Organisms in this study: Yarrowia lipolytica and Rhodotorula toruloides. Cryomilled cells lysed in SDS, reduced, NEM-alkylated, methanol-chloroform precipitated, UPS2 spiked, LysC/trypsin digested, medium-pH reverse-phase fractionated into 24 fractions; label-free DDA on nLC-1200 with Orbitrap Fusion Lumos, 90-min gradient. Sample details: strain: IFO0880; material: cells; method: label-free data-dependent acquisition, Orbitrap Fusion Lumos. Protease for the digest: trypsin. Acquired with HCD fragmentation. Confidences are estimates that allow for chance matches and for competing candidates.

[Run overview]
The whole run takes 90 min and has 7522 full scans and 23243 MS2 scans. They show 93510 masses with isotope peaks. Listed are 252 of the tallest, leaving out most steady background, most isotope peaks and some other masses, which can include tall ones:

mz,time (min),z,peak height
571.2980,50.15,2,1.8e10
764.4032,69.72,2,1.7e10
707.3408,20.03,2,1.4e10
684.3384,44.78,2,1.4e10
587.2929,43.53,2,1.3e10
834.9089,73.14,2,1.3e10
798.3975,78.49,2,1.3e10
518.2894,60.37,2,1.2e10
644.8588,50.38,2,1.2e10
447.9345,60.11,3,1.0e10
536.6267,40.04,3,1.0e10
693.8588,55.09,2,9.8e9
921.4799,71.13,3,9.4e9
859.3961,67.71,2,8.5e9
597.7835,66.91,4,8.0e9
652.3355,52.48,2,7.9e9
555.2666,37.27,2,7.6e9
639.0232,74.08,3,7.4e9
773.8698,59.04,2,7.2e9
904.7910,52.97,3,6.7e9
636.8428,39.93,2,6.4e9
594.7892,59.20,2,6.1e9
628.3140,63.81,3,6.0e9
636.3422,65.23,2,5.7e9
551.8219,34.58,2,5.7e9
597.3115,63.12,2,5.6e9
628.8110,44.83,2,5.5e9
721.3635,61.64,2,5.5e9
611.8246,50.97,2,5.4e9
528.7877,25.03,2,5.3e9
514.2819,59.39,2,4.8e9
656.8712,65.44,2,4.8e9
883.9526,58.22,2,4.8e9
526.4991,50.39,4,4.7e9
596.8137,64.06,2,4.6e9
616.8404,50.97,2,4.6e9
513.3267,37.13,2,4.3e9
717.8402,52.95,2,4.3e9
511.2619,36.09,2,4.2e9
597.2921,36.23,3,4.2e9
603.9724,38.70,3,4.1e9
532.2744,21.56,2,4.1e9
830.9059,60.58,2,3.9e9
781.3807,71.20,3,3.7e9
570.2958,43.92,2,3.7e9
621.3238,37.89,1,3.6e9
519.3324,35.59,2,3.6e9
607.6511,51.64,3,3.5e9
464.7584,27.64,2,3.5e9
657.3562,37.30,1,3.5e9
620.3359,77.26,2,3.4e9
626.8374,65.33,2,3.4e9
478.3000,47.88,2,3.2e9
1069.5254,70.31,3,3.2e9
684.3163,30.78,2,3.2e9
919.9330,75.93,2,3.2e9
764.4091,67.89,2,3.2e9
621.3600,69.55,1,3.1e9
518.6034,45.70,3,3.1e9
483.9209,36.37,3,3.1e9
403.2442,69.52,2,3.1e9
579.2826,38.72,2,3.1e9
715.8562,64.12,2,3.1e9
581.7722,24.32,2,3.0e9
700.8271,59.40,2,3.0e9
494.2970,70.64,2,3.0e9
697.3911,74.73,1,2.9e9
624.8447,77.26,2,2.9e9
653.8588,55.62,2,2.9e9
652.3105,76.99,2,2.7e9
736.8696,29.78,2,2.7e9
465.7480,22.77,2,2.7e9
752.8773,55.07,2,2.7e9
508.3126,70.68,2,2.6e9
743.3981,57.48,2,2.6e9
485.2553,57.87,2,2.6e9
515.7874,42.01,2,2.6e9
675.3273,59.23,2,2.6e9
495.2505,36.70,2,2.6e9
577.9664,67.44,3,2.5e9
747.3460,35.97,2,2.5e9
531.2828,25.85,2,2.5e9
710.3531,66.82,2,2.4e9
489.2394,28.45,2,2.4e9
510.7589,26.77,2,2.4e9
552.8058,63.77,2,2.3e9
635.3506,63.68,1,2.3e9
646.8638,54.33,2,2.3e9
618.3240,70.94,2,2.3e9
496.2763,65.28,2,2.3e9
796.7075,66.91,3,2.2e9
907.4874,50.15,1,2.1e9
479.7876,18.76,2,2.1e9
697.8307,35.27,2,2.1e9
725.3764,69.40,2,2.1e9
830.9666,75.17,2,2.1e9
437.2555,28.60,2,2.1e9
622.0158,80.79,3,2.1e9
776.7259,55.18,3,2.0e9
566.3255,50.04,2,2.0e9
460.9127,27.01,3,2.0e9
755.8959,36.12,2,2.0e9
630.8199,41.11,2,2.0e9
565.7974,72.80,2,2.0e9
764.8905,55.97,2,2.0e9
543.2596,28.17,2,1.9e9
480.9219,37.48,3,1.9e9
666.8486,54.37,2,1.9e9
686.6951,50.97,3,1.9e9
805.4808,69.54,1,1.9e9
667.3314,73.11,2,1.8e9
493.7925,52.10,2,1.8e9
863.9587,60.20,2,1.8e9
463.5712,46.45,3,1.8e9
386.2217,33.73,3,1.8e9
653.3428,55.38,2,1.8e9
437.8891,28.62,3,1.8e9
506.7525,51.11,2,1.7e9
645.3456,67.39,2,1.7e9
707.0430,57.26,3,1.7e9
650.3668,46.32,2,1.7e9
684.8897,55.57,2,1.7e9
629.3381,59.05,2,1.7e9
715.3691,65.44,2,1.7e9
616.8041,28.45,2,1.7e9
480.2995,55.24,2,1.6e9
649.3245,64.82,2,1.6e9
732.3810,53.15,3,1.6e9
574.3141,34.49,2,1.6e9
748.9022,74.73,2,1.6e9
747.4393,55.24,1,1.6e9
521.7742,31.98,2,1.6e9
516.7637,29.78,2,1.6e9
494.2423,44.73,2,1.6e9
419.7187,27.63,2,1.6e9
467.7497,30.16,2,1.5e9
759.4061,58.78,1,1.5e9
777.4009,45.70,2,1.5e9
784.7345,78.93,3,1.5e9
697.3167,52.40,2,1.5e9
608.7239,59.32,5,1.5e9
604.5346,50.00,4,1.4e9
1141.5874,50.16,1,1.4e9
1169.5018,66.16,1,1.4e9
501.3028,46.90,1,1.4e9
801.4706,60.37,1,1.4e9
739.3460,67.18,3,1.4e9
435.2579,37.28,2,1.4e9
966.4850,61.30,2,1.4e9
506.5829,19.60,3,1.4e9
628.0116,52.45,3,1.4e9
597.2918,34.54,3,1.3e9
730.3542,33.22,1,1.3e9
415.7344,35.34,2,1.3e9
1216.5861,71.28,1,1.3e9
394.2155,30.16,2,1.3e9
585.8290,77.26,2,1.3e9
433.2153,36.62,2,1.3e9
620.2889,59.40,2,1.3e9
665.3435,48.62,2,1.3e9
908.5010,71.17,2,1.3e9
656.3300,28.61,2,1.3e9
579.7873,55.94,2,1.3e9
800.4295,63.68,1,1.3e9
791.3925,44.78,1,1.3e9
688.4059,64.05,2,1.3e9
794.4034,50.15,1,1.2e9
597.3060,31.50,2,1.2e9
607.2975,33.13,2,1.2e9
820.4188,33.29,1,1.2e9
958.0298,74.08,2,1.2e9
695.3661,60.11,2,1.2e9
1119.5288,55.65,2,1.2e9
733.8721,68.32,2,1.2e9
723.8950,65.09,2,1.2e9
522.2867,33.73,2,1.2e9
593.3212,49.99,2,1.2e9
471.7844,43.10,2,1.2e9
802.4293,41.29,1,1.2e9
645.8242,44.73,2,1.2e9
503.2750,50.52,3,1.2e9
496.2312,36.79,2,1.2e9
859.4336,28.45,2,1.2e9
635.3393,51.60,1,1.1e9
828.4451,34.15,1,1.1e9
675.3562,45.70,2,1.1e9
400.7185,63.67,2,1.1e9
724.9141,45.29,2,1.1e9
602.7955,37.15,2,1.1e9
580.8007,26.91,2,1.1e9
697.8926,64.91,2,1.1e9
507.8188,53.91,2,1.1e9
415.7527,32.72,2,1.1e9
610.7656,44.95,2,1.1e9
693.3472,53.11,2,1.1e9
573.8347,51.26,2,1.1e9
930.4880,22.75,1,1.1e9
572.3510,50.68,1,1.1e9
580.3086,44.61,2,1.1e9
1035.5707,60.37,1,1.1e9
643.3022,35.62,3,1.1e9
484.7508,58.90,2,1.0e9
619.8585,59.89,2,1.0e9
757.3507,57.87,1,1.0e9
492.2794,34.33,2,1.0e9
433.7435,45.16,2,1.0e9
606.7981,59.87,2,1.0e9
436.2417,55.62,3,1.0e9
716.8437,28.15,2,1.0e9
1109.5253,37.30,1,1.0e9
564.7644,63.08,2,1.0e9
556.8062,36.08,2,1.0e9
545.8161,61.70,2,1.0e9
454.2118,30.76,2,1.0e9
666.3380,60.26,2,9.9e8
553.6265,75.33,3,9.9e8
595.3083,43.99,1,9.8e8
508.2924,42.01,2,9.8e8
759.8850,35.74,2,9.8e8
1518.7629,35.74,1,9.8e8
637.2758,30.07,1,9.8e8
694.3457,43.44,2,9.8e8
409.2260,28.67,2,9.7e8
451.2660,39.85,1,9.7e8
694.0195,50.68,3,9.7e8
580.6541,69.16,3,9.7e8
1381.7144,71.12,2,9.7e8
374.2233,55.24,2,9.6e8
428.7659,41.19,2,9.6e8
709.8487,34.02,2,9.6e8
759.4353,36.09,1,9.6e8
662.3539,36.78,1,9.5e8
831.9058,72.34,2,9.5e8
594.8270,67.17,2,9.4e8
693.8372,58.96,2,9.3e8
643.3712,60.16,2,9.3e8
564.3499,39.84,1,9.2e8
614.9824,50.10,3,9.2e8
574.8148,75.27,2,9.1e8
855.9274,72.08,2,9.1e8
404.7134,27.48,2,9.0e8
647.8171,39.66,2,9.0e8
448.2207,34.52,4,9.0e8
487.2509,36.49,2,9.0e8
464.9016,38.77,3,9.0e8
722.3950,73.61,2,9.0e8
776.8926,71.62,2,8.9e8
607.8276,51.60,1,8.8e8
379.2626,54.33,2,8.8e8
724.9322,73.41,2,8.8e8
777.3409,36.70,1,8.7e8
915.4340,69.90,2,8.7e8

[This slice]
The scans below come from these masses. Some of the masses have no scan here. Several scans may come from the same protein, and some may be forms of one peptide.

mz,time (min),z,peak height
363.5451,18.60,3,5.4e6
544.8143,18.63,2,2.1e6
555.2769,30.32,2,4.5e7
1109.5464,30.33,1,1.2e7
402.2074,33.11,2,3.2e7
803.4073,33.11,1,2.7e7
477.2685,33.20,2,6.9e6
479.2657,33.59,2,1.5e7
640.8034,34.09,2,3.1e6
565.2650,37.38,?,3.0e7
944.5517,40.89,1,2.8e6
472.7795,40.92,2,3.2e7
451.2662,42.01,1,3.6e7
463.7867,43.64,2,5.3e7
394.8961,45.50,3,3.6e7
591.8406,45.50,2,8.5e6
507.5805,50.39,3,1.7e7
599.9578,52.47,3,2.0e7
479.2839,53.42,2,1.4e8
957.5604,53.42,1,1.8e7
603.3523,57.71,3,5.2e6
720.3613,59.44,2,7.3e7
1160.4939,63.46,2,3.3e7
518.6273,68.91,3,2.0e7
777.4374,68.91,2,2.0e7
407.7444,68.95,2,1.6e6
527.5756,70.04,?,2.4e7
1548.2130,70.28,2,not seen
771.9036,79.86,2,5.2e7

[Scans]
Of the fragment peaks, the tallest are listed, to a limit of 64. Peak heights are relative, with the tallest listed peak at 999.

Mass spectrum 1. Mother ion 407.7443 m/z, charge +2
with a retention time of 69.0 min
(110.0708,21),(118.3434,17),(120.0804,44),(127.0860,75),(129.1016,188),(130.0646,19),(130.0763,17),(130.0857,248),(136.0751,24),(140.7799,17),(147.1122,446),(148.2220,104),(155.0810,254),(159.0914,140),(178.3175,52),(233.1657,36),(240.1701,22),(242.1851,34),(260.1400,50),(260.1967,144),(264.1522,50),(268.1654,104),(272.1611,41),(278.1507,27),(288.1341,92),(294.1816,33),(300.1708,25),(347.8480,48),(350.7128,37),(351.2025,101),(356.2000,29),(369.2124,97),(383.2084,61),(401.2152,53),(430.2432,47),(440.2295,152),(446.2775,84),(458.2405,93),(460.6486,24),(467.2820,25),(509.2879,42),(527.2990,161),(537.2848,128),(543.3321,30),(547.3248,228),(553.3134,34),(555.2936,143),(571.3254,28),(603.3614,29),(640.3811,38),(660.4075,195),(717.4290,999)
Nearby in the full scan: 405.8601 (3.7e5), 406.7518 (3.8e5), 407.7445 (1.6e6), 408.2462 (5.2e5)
Ion assignments: 147.1122 = y1, 260.1967 = y2, 446.2775 = y3, 547.3248 = y4, 660.4075 = y5, 717.4290 = y6, 155.0810 = b2, 268.1654 = b3, 369.2124 = b4, 555.2936 = b5, 129.1016 = y1-H2O, 130.0857 = y1-NH3, 242.1851 = y2-H2O, 351.2025 = b4-H2O, 537.2848 = b5-H2O, 127.0860 = a2, 240.1701 = a3, 527.2990 = a5, 260.1400 = internal-TW-CO, 272.1611 = internal-GLT, 288.1341 = internal-TW, 300.1708 = internal-WI, 383.2084 = internal-LTW-H2O, 401.2152 = internal-LTW, 458.2405 = internal-GLTW, 159.0914 = imm(W)
Likeliest peptide: PGLTWIK, probability 0.99
Source protein: Cation-transporting ATPase (AAT19DRAFT_16275, A0A2T0A679)

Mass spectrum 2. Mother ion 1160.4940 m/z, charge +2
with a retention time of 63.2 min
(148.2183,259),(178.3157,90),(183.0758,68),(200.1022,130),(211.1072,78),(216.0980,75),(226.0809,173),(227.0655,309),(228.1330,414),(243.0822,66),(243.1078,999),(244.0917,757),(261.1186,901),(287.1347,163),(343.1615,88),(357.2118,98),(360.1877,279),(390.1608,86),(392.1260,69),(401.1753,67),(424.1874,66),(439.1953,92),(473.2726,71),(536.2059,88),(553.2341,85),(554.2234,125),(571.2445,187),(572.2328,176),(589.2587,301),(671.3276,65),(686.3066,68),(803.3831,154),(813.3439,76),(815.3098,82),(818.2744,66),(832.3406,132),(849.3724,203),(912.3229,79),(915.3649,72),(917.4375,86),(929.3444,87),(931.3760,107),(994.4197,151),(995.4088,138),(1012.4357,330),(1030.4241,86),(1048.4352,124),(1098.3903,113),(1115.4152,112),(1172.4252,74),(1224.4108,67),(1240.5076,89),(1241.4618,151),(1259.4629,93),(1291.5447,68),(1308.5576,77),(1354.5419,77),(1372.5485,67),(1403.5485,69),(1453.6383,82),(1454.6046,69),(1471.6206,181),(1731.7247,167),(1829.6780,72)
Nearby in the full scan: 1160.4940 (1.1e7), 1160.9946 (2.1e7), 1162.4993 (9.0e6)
Ion assignments: 261.1186 = y2, 360.1877 = y3, 473.2726 = y4, 803.3831 = y8, 917.4375 = y9, 1308.5576 = y11, 1471.6206 = y12, 1731.7247 = y14, 200.1022 = b2, 287.1347 = b3, 589.2587 = b6, 686.3066 = b7, 849.3724 = b8, 1012.4357 = b9, 1240.5076 = b10, 1403.5485 = b11, 243.1078 = y2-H2O, 244.0917 = y2-NH3, 343.1615 = y3-NH3, 1291.5447 = y11-NH3, 1454.6046 = y12-NH3, 183.0758 = b2-NH3, 571.2445 = b6-H2O, 572.2328 = b6-NH3, 832.3406 = b8-NH3, 994.4197 = b9-H2O, 995.4088 = b9-NH3, 1829.6780 = b16-H2O, 216.0980 = internal-QS, 228.1330 = internal-VQ, 357.2118 = internal-GSLV, 390.1608 = internal-SSTN, 392.1260 = internal-YC(nem), 424.1874 = internal-PYY, 815.3098 = internal-PYYC(nem)Y, 929.3444 = internal-PYYC(nem)YN
Likeliest peptide: AQSSTNPYYC(nem)YNGEGSLVQN, probability 0.99
Source protein: Uncharacterized protein (FGENESH: predicted gene_14.186, A0A0K3CQP6)

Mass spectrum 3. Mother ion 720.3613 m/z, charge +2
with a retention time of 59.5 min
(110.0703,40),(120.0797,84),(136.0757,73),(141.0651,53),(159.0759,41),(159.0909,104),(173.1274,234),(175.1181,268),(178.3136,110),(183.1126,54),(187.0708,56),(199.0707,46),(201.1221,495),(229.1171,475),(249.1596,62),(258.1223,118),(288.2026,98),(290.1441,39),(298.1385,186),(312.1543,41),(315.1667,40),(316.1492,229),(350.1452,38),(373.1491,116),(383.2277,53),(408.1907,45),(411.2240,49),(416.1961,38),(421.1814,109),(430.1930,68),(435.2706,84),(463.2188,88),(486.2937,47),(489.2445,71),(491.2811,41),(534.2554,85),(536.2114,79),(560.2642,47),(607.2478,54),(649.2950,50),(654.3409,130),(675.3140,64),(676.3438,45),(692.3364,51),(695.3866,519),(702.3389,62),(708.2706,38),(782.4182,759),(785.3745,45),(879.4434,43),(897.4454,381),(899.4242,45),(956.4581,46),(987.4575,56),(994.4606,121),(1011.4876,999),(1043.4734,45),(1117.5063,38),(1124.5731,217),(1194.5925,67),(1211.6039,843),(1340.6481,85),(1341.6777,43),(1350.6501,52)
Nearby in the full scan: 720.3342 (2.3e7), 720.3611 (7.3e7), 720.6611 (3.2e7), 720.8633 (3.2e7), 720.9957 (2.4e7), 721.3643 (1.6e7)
Ion assignments: 175.1181 = y1, 288.2026 = y2, 435.2706 = y3, 695.3866 = y5, 782.4182 = y6, 897.4454 = y7, 1011.4876 = y8, 1124.5731 = y9, 1211.6039 = y10, 1340.6481 = y11, 229.1171 = b2, 316.1492 = b3, 994.4606 = y8-NH3, 298.1385 = b3-H2O, 411.2240 = b4-H2O, 201.1221 = a2, 315.1667 = internal-SLN, 408.1907 = internal-PYF, 430.1930 = internal-SLND, 120.0797 = imm(F), 136.0757 = imm(Y)
Likeliest peptide: VESLNDSPYFIR, probability 0.99
Source protein: Cation-transporting ATPase (AAT19DRAFT_16275, A0A2T0A679)

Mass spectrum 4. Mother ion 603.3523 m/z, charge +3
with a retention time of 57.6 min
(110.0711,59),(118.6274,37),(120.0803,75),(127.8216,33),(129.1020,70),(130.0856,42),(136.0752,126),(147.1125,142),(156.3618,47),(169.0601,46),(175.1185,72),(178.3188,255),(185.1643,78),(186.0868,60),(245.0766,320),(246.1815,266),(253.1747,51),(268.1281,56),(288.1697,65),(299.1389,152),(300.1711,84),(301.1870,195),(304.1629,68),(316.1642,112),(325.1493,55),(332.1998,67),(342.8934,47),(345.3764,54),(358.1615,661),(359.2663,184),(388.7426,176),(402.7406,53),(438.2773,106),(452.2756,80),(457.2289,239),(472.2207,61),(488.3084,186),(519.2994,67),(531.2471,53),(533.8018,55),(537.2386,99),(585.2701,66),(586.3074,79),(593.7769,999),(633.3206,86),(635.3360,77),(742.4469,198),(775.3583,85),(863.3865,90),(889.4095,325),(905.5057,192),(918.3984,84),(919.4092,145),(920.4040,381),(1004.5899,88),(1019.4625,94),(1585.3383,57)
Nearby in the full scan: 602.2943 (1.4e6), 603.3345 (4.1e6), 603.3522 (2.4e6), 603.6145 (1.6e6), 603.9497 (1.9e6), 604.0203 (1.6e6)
Ion assignments: 147.1125 = y1, 301.1870 = y3, 742.4469 = y8, 905.5057 = y9, 1004.5899 = y10, 402.7406 = b7^2+, 452.2756 = b8^2+, 533.8018 = b9^2+, 129.1020 = y1-H2O, 130.0856 = y1-NH3, 110.0711 = imm(H), 136.0752 = imm(Y)
Likeliest peptide: HNKPTILVYGGTILPGK, probability 0.90
Source protein: dihydroxy-acid dehydratase (AAT19DRAFT_14626, A0A2T0A8E1)

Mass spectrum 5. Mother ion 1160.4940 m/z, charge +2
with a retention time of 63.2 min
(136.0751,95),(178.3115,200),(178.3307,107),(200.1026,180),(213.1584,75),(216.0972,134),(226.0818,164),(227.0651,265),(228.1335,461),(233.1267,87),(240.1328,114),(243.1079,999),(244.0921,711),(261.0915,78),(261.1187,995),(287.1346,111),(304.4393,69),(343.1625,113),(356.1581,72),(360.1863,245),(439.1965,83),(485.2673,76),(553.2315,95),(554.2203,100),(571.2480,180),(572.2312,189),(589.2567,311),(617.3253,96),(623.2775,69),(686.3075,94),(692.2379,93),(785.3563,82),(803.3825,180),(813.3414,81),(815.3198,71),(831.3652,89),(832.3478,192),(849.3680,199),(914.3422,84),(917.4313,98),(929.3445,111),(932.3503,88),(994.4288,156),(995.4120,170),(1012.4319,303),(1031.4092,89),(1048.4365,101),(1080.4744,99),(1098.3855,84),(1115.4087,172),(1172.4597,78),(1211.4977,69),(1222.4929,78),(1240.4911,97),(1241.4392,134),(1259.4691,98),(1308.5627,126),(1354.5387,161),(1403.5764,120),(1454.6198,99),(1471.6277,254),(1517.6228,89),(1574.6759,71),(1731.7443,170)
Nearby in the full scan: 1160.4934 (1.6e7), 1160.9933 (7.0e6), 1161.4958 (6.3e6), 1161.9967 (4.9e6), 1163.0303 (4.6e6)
The same precursor as scan 2 and at about the same time. Recurring here: scan 2's b11, y2, y3, y8, y9, y11, y12 and y14.
Ion assignments: 261.1187 = y2, 360.1863 = y3, 617.3253 = y6, 803.3825 = y8, 917.4313 = y9, 1080.4744 = y10, 1308.5627 = y11, 1471.6277 = y12, 1731.7443 = y14, 200.1026 = b2, 287.1346 = b3, 589.2567 = b6, 686.3075 = b7, 849.3680 = b8, 1012.4319 = b9, 1240.4911 = b10, 1403.5764 = b11, 1517.6228 = b12, 243.1079 = y2-H2O, 244.0921 = y2-NH3, 343.1625 = y3-NH3, 356.1581 = b4-H2O, 571.2480 = b6-H2O, 572.2312 = b6-NH3, 831.3652 = b8-H2O, 832.3478 = b8-NH3, 994.4288 = b9-H2O, 995.4120 = b9-NH3, 1222.4929 = b10-H2O, 213.1584 = internal-LV, 216.0972 = internal-QS, 228.1335 = internal-VQ, 929.3445 = internal-PYYC(nem)YN, 136.0751 = imm(Y)
Likeliest peptide: AQSSTNPYYC(nem)YNGEGSLVQN, probability 0.99
Source protein: Uncharacterized protein (FGENESH: predicted gene_14.186, A0A0K3CQP6)

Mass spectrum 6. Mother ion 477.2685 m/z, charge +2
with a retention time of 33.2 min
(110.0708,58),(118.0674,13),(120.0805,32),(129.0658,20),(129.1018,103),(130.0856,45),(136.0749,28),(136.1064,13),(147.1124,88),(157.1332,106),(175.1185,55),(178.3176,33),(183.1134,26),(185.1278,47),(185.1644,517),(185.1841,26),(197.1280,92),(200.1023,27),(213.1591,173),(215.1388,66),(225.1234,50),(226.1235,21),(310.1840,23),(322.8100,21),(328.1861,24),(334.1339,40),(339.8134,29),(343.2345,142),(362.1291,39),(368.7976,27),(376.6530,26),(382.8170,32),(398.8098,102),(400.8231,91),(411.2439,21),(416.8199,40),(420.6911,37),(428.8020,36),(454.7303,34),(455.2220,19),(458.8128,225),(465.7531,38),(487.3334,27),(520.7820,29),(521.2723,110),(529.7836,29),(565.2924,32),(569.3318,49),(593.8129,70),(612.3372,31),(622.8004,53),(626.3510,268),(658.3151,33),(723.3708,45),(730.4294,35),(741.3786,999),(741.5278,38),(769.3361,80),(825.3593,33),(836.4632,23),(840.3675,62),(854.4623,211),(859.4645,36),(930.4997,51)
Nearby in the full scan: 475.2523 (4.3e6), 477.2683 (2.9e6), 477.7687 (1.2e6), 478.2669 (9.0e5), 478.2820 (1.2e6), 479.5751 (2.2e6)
Ion assignments: 147.1124 = y1, 343.2345 = y3, 569.3318 = y5, 626.3510 = y6, 741.3786 = y7, 854.4623 = y8, 213.1591 = b2, 328.1861 = b3, 129.1018 = y1-H2O, 130.0856 = y1-NH3, 723.3708 = y7-H2O, 185.1644 = a2, 197.1280 = internal-PV
Likeliest peptide: VLDGPEPVK, probability 0.99
Source protein: 6-phosphogluconate dehydrogenase, decarboxylating (YALI1_B20462g, A0A1D8N7Z3, Yarrowia lipolytica)

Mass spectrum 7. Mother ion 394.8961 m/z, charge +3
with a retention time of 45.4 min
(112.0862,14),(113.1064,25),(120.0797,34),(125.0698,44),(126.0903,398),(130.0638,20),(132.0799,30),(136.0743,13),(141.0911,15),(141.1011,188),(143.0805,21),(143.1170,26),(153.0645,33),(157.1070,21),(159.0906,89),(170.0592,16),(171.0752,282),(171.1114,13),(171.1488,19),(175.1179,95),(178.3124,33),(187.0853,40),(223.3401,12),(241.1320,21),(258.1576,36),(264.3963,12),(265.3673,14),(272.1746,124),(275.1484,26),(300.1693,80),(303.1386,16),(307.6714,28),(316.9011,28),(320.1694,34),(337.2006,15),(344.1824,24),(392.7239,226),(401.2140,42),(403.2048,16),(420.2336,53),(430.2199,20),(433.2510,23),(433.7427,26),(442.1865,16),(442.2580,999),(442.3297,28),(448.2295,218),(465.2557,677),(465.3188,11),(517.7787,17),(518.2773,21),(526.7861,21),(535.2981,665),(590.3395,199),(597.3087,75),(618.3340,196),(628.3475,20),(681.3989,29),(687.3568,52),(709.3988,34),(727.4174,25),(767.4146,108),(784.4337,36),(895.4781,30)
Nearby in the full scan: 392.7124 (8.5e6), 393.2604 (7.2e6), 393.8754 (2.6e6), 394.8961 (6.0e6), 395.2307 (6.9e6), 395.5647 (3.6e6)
Ion assignments: 175.1179 = y1, 401.2140 = y3, 307.6714 = y5^2+, 727.4174 = y6, 784.4337 = y7, 392.7239 = y7^2+, 442.2580 = y8^2+, 535.2981 = y9^2+, 300.1693 = b2, 157.1070 = y1-H2O, 597.3087 = y5-NH3, 767.4146 = y7-NH3, 433.2510 = y8-H2O^2+, 433.7427 = y8-NH3^2+, 526.7861 = y9-NH3^2+, 272.1746 = a2, 143.1170 = internal-GI-CO, 171.1114 = internal-GI, 112.0862 = imm(R-NH3), 159.0906 = imm(W)
Likeliest peptide: IWVGIGRPER, probability 0.99
Source protein: Peptidyl-tRNA hydrolase-domain containing protein (AAT19DRAFT_14397, A0A2T0ABL1)

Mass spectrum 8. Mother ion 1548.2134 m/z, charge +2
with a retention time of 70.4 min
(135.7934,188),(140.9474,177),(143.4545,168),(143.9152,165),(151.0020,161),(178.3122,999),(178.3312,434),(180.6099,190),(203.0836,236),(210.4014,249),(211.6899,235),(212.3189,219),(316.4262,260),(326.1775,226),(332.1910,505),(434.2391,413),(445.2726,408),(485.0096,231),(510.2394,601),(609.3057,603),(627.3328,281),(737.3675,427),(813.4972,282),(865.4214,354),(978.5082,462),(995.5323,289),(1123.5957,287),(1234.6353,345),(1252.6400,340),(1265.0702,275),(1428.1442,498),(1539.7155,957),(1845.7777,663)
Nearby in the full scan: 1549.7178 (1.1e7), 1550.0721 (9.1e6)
Ion assignments: nothing assigned
Likeliest peptide: not identified

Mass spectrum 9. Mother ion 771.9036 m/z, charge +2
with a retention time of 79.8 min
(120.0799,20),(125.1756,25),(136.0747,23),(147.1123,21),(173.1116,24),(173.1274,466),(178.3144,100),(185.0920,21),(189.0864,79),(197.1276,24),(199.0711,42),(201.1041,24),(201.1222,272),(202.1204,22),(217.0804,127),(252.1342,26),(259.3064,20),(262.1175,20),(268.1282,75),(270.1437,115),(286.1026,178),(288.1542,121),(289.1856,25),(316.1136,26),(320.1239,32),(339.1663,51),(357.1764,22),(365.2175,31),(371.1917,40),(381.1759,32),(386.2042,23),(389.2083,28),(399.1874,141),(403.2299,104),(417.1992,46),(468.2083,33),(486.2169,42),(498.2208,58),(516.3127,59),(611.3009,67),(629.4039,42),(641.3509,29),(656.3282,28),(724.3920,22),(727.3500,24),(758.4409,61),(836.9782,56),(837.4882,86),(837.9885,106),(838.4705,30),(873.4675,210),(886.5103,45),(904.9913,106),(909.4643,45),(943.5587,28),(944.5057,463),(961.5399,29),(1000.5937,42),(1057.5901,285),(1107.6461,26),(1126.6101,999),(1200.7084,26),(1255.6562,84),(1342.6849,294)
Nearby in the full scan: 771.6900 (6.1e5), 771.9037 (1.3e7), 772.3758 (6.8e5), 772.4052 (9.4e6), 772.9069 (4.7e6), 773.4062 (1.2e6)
Ion assignments: nothing assigned
Likeliest peptide: none found

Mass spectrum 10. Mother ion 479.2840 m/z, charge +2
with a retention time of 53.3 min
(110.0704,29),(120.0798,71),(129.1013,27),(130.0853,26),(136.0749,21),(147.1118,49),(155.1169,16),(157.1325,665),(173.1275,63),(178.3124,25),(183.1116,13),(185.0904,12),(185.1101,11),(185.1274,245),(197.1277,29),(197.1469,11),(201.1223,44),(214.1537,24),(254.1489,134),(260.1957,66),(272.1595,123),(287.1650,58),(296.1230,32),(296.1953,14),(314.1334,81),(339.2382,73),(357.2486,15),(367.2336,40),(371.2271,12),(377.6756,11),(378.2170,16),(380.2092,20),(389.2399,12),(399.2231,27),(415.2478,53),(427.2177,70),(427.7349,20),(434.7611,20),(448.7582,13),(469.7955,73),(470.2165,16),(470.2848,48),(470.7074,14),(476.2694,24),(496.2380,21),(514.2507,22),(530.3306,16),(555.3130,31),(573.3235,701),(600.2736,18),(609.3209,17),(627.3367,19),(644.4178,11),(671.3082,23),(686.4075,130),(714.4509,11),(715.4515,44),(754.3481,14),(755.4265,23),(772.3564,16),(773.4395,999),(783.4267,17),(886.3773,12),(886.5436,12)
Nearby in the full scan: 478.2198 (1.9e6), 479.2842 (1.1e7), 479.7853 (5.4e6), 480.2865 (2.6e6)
Ion assignments: 147.1118 = y1, 260.1957 = y2, 389.2399 = y3, 476.2694 = y4, 573.3235 = y5, 287.1650 = y5^2+, 686.4075 = y6, 773.4395 = y7, 185.1274 = b2, 272.1595 = b3, 129.1013 = y1-H2O, 130.0853 = y1-NH3, 371.2271 = y3-H2O, 555.3130 = y5-H2O, 755.4265 = y7-H2O, 378.2170 = y7-H2O^2+, 434.7611 = y8-H2O^2+, 254.1489 = b3-H2O, 367.2336 = b4-H2O, 157.1325 = a2, 173.1275 = internal-LS-CO, 183.1116 = internal-LS-H2O, 185.0904 = internal-PS, 201.1223 = internal-LS, 296.1230 = internal-PSE-H2O, 314.1334 = internal-PSE, 427.2177 = internal-LPSE
Likeliest peptide: ALSLPSEIK, probability 0.99
Source protein: Phosphatidylethanolamine-binding protein PEBP (AAT19DRAFT_8718, A0A2T0AI50)

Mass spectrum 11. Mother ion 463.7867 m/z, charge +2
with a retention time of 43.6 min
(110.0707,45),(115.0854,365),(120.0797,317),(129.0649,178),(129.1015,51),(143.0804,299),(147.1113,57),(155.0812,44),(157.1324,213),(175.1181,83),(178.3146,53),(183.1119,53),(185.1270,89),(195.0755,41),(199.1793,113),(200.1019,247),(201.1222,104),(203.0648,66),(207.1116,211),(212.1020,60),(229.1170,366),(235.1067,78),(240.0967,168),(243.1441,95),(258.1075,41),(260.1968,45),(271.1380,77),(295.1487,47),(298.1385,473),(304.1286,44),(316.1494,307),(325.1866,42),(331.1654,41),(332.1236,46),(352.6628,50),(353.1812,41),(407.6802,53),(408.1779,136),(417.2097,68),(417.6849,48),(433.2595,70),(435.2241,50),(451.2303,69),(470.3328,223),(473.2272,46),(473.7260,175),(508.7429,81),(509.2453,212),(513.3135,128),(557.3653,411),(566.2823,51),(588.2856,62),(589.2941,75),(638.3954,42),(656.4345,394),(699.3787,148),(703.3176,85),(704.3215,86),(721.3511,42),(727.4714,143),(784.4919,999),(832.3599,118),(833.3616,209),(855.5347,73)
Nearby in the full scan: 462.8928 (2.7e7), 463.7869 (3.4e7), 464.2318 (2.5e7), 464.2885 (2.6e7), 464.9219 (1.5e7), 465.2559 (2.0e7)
Ion assignments: 147.1113 = y1, 260.1968 = y2, 470.3328 = y4, 557.3653 = y5, 656.4345 = y6, 727.4714 = y7, 784.4919 = y8, 855.5347 = y9, 143.0804 = b2, 200.1019 = b3, 271.1380 = b4, 129.1015 = y1-H2O, 115.0854 = a2, 243.1441 = a4
Likeliest peptide: AAGAVSPLLK, probability 0.99
Source protein: FAD dependent oxidoreductase (FGENESH: predicted gene_5.39, A0A0K3CCI9)
Likely co-fragmented peptide: EQIAIEDHFER (3+, m/z 462.89): 175.1181 = y1, 258.1075 = b2, 451.2303 = y3, 588.2856 = y4, 703.3176 = y5, 832.3599 = y6

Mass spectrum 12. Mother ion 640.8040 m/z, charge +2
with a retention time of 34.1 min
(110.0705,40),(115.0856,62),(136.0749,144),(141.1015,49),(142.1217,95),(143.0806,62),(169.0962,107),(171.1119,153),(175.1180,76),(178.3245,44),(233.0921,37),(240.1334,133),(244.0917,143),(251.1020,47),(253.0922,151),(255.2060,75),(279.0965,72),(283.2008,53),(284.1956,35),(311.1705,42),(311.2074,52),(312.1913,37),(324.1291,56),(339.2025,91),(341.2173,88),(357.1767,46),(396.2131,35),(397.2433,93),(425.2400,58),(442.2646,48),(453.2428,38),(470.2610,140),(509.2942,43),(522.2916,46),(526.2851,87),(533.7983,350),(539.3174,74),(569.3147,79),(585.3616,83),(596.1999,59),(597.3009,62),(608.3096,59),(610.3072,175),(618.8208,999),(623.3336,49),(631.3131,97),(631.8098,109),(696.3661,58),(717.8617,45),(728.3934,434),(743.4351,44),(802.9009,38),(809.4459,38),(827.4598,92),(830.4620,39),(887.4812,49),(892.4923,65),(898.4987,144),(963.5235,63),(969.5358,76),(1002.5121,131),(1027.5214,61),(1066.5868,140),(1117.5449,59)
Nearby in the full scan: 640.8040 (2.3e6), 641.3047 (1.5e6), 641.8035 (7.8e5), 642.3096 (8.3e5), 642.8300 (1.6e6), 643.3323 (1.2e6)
Ion assignments: 585.3616 = y5, 743.4351 = y7, 830.4620 = y8, 887.4812 = y9, 1002.5121 = y10, 1117.5449 = y11, 279.0965 = b2, 251.1020 = a2, 631.8098 = prec-H2O^2+, 136.0749 = imm(Y)
Likeliest peptide: YDDGSGTPLVEK, probability 0.90
Source protein: 6-phosphogluconate dehydrogenase, decarboxylating (YALI1_B20462g, A0A1D8N7Z3, Yarrowia lipolytica)

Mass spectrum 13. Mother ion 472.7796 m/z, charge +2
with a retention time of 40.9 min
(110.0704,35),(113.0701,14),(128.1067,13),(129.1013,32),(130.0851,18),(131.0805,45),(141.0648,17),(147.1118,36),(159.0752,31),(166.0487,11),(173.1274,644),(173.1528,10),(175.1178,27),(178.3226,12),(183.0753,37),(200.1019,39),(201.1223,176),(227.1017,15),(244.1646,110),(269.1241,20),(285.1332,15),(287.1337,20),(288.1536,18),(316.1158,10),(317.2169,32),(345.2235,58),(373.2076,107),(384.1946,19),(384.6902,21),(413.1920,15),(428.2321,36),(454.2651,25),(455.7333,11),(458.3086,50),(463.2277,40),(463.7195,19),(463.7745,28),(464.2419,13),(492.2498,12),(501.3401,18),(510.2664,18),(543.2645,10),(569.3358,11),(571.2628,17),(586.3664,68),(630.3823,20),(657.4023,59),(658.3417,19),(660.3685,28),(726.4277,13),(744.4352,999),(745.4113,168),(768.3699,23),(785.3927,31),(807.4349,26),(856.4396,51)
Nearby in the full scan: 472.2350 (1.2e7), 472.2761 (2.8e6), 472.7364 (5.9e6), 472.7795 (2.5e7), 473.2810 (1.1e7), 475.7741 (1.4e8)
Ion assignments: 175.1178 = y1, 345.2235 = y3, 458.3086 = y4, 586.3664 = y5, 657.4023 = y6, 744.4352 = y7, 201.1223 = b2, 288.1536 = b3, 569.3358 = y5-NH3, 726.4277 = y7-H2O, 173.1274 = a2, 463.7745 = prec-H2O^2+, 131.0805 = internal-SA-CO, 141.0648 = internal-SA-H2O, 159.0752 = internal-SA, 200.1019 = internal-AQ, 269.1241 = internal-SAQ-H2O, 287.1337 = internal-SAQ
Likeliest peptide: TVSAQLGLR, probability 0.95
Source protein: Cation-transporting ATPase (AAT19DRAFT_16275, A0A2T0A679)

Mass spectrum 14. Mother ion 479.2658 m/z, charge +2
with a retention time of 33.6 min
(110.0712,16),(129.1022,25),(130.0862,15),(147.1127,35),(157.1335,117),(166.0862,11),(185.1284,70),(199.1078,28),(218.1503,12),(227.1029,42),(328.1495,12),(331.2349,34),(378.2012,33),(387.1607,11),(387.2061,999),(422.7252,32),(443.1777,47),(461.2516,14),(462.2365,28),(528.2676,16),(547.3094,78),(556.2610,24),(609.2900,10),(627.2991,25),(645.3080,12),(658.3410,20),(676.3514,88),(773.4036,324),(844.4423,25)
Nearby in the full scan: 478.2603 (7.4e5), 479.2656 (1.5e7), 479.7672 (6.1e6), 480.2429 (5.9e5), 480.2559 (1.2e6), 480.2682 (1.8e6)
Ion assignments: 147.1127 = y1, 218.1503 = y2, 331.2349 = y3, 547.3094 = y5, 676.3514 = y6, 773.4036 = y7, 387.2061 = y7^2+, 844.4423 = y8, 422.7252 = y8^2+, 185.1284 = b2, 627.2991 = b6, 129.1022 = y1-H2O, 130.0862 = y1-NH3, 658.3410 = y6-H2O, 378.2012 = y7-H2O^2+, 609.2900 = b6-H2O, 157.1335 = a2, 199.1078 = internal-PE-CO, 227.1029 = internal-PE, 328.1495 = internal-PET, 443.1777 = internal-PETD, 556.2610 = internal-PETDL
Likeliest peptide: LAPETDLAK, probability 0.99
Source protein: Peroxisomal ATPase PEX6 (AAT19DRAFT_10571, A0A2S9ZZ64)

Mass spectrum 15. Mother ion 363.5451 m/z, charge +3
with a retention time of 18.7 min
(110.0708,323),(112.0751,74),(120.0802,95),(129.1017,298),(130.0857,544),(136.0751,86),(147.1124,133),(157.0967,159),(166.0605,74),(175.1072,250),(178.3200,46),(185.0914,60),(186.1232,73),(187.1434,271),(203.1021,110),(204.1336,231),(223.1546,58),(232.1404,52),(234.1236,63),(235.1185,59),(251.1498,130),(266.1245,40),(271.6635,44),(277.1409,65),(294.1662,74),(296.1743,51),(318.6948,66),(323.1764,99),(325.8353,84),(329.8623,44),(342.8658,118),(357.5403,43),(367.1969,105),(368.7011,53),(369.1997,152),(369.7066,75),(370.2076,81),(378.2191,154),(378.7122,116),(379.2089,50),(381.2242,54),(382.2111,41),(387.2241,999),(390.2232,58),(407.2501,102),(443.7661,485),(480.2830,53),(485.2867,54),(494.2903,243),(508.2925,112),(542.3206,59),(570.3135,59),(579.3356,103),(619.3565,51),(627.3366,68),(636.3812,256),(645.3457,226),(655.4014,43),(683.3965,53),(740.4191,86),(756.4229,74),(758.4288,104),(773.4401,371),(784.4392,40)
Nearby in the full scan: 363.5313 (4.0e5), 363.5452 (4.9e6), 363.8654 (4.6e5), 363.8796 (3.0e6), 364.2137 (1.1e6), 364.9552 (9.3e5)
Ion assignments: 147.1124 = y1, 204.1336 = y2, 367.1969 = y3, 480.2830 = y4, 636.3812 = y5, 318.6948 = y5^2+, 773.4401 = y6, 387.2241 = y6^2+, 443.7661 = y7^2+, 494.2903 = y8^2+, 329.8623 = y8^3+, 203.1021 = b2, 129.1017 = y1-H2O, 130.0857 = y1-NH3, 186.1232 = y2-H2O, 619.3565 = y5-NH3, 378.7122 = y6-NH3^2+, 485.2867 = y8-H2O^2+, 185.0914 = b2-H2O, 296.1743 = b5-H2O^2+, 175.1072 = a2, 357.5403 = prec-H2O^3+, 223.1546 = internal-LH-CO, 251.1498 = internal-LH, 294.1662 = internal-HR, 407.2501 = internal-LHR, 570.3135 = internal-HRIY, 110.0708 = imm(H), 136.0751 = imm(Y)
Likeliest peptide: TTLHRIYGK, probability 0.99
Source protein: Serine/threonine-protein phosphatase 2A 56 kDa regulatory subunit (FGENESH: predicted gene_7.32, A0A0K3CKS0)

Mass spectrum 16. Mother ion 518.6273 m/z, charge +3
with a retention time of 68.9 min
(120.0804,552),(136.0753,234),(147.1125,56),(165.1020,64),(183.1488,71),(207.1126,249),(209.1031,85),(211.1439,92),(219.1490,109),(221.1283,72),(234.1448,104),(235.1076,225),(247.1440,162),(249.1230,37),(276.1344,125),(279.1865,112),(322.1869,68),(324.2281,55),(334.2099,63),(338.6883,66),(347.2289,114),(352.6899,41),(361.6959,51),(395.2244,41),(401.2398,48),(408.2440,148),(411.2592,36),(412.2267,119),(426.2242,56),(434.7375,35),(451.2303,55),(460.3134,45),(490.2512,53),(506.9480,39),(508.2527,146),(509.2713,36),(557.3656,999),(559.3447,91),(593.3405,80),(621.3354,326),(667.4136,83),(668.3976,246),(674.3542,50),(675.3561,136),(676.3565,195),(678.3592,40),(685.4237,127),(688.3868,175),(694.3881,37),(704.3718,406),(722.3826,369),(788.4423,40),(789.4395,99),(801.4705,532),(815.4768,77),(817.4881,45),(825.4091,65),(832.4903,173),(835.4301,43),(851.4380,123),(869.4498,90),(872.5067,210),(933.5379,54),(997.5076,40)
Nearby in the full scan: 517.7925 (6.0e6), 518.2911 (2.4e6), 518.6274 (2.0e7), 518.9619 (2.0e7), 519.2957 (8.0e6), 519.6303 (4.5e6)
Ion assignments: 147.1125 = y1, 234.1448 = y2, 347.2289 = y3, 460.3134 = y4, 557.3656 = y5, 279.1865 = y5^2+, 685.4237 = y6, 832.4903 = y7, 933.5379 = y8, 209.1031 = b2, 322.1869 = b3, 451.2303 = b4, 508.2527 = b5, 621.3354 = b6, 722.3826 = b7, 361.6959 = b7^2+, 869.4498 = b8, 997.5076 = b9, 667.4136 = y6-H2O, 668.3976 = y6-NH3, 334.2099 = y6-H2O^2+, 352.6899 = b7-H2O^2+, 851.4380 = b8-H2O, 426.2242 = b8-H2O^2+, 490.2512 = b9-H2O^2+, 593.3405 = a6, 694.3881 = a7, 183.1488 = internal-PL-CO, 211.1439 = internal-PL, 221.1283 = internal-TF-CO, 249.1230 = internal-TF, 276.1344 = internal-FQ, 324.2281 = internal-PLL, 411.2592 = internal-PLLS, 120.0804 = imm(F)
Likeliest peptide: AHLEGLTFQPLLSK, probability 0.99
Source protein: Peptide hydrolase (FGENESH: predicted gene_10.253, A0A0K3CM66)

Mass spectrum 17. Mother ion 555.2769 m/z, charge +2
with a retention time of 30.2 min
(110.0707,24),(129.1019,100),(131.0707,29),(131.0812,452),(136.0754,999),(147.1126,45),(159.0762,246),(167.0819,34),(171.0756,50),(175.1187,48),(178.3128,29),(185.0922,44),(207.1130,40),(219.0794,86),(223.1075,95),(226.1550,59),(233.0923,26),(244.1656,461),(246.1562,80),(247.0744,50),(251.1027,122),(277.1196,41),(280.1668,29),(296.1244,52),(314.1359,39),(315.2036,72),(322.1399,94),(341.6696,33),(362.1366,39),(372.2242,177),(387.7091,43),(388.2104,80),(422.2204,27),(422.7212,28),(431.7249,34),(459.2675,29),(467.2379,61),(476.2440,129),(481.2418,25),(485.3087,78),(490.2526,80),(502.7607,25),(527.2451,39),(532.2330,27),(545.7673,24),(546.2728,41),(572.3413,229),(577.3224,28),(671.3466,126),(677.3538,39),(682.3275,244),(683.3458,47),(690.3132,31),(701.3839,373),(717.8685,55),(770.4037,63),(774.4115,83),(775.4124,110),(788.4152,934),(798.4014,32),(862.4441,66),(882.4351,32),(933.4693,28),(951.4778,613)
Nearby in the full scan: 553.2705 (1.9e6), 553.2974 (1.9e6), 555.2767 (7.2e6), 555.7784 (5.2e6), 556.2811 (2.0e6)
Ion assignments: 147.1126 = y1, 244.1656 = y2, 315.2036 = y3, 372.2242 = y4, 485.3087 = y5, 572.3413 = y6, 701.3839 = y7, 788.4152 = y8, 951.4778 = y9, 476.2440 = y9^2+, 159.0762 = b2, 322.1399 = b3, 129.1019 = y1-H2O, 226.1550 = y2-H2O, 770.4037 = y8-H2O, 933.4693 = y9-H2O, 467.2379 = y9-H2O^2+, 502.7607 = y10-H2O^2+, 131.0812 = a2, 546.2728 = prec-H2O^2+, 223.1075 = internal-YS-CO, 233.0923 = internal-YS-H2O, 251.1027 = internal-YS, 136.0754 = imm(Y)
Likeliest peptide: SAYSESIGAPK, probability 0.99
Source protein: Peroxisomal ATPase PEX6 (AAT19DRAFT_10571, A0A2S9ZZ64)

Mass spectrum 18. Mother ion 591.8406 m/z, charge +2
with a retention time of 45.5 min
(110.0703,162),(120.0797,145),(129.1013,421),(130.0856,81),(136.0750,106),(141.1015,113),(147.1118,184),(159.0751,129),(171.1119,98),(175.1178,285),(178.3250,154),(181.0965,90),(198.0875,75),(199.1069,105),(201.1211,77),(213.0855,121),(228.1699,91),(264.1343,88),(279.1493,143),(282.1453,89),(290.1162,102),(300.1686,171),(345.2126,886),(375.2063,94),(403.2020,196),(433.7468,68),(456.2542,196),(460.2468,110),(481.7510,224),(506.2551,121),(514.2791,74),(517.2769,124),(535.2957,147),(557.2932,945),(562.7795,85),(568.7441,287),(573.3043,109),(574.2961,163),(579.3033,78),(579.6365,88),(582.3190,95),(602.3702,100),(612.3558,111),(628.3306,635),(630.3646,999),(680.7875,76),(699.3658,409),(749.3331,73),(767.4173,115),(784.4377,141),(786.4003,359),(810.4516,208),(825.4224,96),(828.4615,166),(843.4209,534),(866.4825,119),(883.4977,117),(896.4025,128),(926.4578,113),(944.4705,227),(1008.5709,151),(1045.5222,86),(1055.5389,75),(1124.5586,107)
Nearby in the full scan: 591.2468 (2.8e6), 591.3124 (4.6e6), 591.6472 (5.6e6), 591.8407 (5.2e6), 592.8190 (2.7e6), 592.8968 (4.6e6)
The same neutral mass as scan 7, at another charge and at about the same time. The peaks in common include that scan's b2, y1, y7 and y9^2+.
Ion assignments: 175.1178 = y1, 784.4377 = y7, 883.4977 = y8, 535.2957 = y9^2+, 300.1686 = b2, 456.2542 = b4, 767.4173 = y7-NH3, 866.4825 = y8-NH3, 433.7468 = y8-NH3^2+
Likeliest peptide: IWVGIGRPER, probability 0.90
Source protein: Peptidyl-tRNA hydrolase-domain containing protein (AAT19DRAFT_14397, A0A2T0ABL1)

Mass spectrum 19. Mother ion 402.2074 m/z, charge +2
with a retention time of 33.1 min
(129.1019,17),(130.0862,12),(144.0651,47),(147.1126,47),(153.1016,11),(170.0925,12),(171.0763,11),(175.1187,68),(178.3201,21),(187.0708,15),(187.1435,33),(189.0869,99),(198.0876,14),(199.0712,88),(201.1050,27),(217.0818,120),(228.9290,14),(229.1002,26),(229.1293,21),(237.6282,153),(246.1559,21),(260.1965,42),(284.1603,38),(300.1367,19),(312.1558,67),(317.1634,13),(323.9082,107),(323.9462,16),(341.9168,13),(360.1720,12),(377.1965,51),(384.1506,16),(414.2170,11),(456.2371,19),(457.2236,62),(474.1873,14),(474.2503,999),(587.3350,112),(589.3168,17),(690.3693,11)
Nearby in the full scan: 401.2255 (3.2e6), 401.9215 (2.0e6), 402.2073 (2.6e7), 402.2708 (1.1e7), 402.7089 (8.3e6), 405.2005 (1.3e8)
Ion assignments: 175.1187 = y1, 246.1559 = y2, 377.1965 = y3, 474.2503 = y4, 237.6282 = y4^2+, 587.3350 = y5, 217.0818 = b2, 229.1293 = y2-NH3, 360.1720 = y3-NH3, 456.2371 = y4-H2O, 457.2236 = y4-NH3, 199.0712 = b2-H2O, 312.1558 = b3-H2O, 189.0869 = a2, 201.1050 = internal-PM-CO, 229.1002 = internal-PM, 300.1367 = internal-PMA
Likeliest peptide: DTIPMAR, probability 0.99
Source protein: Serine/threonine-protein phosphatase 2A 56 kDa regulatory subunit (FGENESH: predicted gene_7.32, A0A0K3CKS0)

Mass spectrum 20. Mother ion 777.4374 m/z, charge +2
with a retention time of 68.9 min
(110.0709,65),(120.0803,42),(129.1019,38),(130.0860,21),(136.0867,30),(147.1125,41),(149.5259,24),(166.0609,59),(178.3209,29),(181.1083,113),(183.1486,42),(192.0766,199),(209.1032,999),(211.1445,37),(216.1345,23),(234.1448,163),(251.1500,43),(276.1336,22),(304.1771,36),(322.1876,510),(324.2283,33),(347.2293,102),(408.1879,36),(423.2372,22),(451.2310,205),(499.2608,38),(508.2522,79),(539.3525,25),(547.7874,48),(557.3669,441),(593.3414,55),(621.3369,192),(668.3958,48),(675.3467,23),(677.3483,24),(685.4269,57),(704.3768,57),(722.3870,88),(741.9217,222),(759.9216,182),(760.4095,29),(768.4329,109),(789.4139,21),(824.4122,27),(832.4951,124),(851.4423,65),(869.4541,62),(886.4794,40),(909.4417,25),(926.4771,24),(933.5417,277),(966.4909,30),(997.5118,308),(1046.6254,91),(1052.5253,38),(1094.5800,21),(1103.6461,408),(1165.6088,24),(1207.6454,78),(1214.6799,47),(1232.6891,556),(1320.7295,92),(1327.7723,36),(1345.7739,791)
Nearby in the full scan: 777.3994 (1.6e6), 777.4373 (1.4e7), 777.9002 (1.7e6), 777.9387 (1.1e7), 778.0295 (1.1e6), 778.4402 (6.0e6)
Same neutral mass as scan 16, at another charge and at about the same time. Recurring here: scan 16's b9, y1, y2, y3, y5, y6, y7 and y8.
Ion assignments: 147.1125 = y1, 234.1448 = y2, 347.2293 = y3, 557.3669 = y5, 685.4269 = y6, 832.4951 = y7, 933.5417 = y8, 1046.6254 = y9, 1103.6461 = y10, 1232.6891 = y11, 1345.7739 = y12, 741.9217 = y13^2+, 209.1032 = b2, 322.1876 = b3, 451.2310 = b4, 508.2522 = b5, 621.3369 = b6, 722.3870 = b7, 869.4541 = b8, 997.5118 = b9, 499.2608 = b9^2+, 547.7874 = b10^2+, 1207.6454 = b11, 1320.7295 = b12, 129.1019 = y1-H2O, 130.0860 = y1-NH3, 216.1345 = y2-H2O, 539.3525 = y5-H2O, 668.3958 = y6-NH3, 1214.6799 = y11-H2O, 1327.7723 = y12-H2O, 304.1771 = b3-H2O, 851.4423 = b8-H2O, 181.1083 = a2, 423.2372 = a4, 593.3414 = a6, 768.4329 = prec-H2O^2+, 183.1486 = internal-PL-CO, 211.1445 = internal-PL, 251.1500 = internal-HL, 276.1336 = internal-FQ, 324.2283 = internal-PLL, 110.0709 = imm(H), 120.0803 = imm(F)
Likeliest peptide: AHLEGLTFQPLLSK, probability 0.99
Source protein: Peptide hydrolase (FGENESH: predicted gene_10.253, A0A0K3CM66)

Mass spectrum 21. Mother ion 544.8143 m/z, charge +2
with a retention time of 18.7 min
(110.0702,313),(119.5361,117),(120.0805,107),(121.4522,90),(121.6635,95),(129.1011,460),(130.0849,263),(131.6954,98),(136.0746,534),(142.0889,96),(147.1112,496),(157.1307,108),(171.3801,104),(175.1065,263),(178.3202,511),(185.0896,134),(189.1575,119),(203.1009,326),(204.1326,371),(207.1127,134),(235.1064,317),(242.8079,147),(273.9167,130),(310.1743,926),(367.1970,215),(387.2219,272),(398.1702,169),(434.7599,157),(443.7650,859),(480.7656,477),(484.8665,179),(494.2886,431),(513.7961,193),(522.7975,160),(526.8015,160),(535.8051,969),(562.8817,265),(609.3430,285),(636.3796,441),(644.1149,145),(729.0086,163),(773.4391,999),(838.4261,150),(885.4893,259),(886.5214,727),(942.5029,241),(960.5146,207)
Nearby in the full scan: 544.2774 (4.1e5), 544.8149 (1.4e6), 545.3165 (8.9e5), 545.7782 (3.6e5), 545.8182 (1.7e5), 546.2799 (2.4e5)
The same neutral mass as scan 15, in a different charge state and at about the same time. Recurring here: that scan's y1, y2, y3, y5, y6, y6^2+, y7^2+ and y8^2+.
Ion assignments: 147.1112 = y1, 204.1326 = y2, 367.1970 = y3, 636.3796 = y5, 773.4391 = y6, 387.2219 = y6^2+, 886.5214 = y7, 443.7650 = y7^2+, 494.2886 = y8^2+, 203.1009 = b2, 609.3430 = b5, 885.4893 = b7, 942.5029 = b8, 129.1011 = y1-H2O, 130.0849 = y1-NH3, 185.0896 = b2-H2O, 175.1065 = a2, 535.8051 = prec-H2O^2+, 110.0702 = imm(H), 136.0746 = imm(Y)
Likeliest peptide: TTLHRIYGK, probability 0.99
Source protein: Serine/threonine-protein phosphatase 2A 56 kDa regulatory subunit (FGENESH: predicted gene_7.32, A0A0K3CKS0)

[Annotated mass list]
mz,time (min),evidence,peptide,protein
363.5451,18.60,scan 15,TTLHRIYGK,Serine/threonine-protein phosphatase 2A 56 kDa regulatory subunit (A0A0K3CKS0)
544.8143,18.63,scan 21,TTLHRIYGK,Serine/threonine-protein phosphatase 2A 56 kDa regulatory subunit (A0A0K3CKS0)
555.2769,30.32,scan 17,SAYSESIGAPK,Peroxisomal ATPase PEX6 (A0A2S9ZZ64)
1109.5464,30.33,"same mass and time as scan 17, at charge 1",SAYSESIGAPK,Peroxisomal ATPase PEX6 (A0A2S9ZZ64)
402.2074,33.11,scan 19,DTIPMAR,Serine/threonine-protein phosphatase 2A 56 kDa regulatory subunit (A0A0K3CKS0)
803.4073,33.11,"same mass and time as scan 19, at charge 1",DTIPMAR,Serine/threonine-protein phosphatase 2A 56 kDa regulatory subunit (A0A0K3CKS0)
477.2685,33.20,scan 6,VLDGPEPVK,"6-phosphogluconate dehydrogenase, decarboxylating (A0A1D8N7Z3)"
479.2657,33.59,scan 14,LAPETDLAK,Peroxisomal ATPase PEX6 (A0A2S9ZZ64)
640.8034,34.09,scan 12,YDDGSGTPLVEK,"6-phosphogluconate dehydrogenase, decarboxylating (A0A1D8N7Z3)"
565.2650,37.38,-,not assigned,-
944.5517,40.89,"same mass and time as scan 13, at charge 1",TVSAQLGLR,Cation-transporting ATPase (A0A2T0A679)
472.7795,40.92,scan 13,TVSAQLGLR,Cation-transporting ATPase (A0A2T0A679)
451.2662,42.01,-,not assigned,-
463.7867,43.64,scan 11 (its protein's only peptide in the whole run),AAGAVSPLLK,FAD dependent oxidoreductase (A0A0K3CCI9) (rests on one peptide)
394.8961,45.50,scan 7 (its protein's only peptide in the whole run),IWVGIGRPER,Peptidyl-tRNA hydrolase-domain containing protein (A0A2T0ABL1) (rests on one peptide)
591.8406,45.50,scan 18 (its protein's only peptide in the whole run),IWVGIGRPER,Peptidyl-tRNA hydrolase-domain containing protein (A0A2T0ABL1) (rests on one peptide)
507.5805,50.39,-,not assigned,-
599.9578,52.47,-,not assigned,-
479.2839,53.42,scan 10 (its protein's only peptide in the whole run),ALSLPSEIK,Phosphatidylethanolamine-binding protein PEBP (A0A2T0AI50) (rests on one peptide)
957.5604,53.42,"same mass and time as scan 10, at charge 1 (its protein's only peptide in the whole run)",ALSLPSEIK,Phosphatidylethanolamine-binding protein PEBP (A0A2T0AI50) (rests on one peptide)
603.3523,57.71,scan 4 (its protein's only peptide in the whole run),HNKPTILVYGGTILPGK,dihydroxy-acid dehydratase (A0A2T0A8E1) (rests on one peptide)
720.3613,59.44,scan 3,VESLNDSPYFIR,Cation-transporting ATPase (A0A2T0A679)
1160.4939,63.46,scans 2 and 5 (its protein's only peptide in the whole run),AQSSTNPYYC(nem)YNGEGSLVQN,Uncharacterized protein (A0A0K3CQP6) (rests on one peptide)
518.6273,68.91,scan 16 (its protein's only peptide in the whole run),AHLEGLTFQPLLSK,Peptide hydrolase (A0A0K3CM66) (rests on one peptide)
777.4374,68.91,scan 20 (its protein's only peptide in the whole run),AHLEGLTFQPLLSK,Peptide hydrolase (A0A0K3CM66) (rests on one peptide)
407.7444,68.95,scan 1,PGLTWIK,Cation-transporting ATPase (A0A2T0A679)
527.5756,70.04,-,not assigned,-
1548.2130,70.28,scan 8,not assigned,-
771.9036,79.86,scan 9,not assigned,-

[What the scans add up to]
- Scans 1, 3 and 13: 3 peptides of Cation-transporting ATPase (AAT19DRAFT_16275, A0A2T0A679). These scans cover residues 1002-1008, 1776-1787 and 1802-1810 of its 1839 residues.
- Scans 6 and 12: 2 peptides of 6-phosphogluconate dehydrogenase, decarboxylating (YALI1_B20462g, A0A1D8N7Z3, Yarrowia lipolytica). These scans cover residues 248-259 and 309-317 of its 489 residues.
- Scans 14 and 17: 2 peptides of Peroxisomal ATPase PEX6 (AAT19DRAFT_10571, A0A2S9ZZ64). These scans cover residues 833-843 and 1041-1049 of its 1243 residues.
- Scans 15, 19 and 21: 2 peptides of Serine/threonine-protein phosphatase 2A 56 kDa regulatory subunit (FGENESH: predicted gene_7.32, A0A0K3CKS0). These scans cover residues 248-254 and 431-439 of its 859 residues.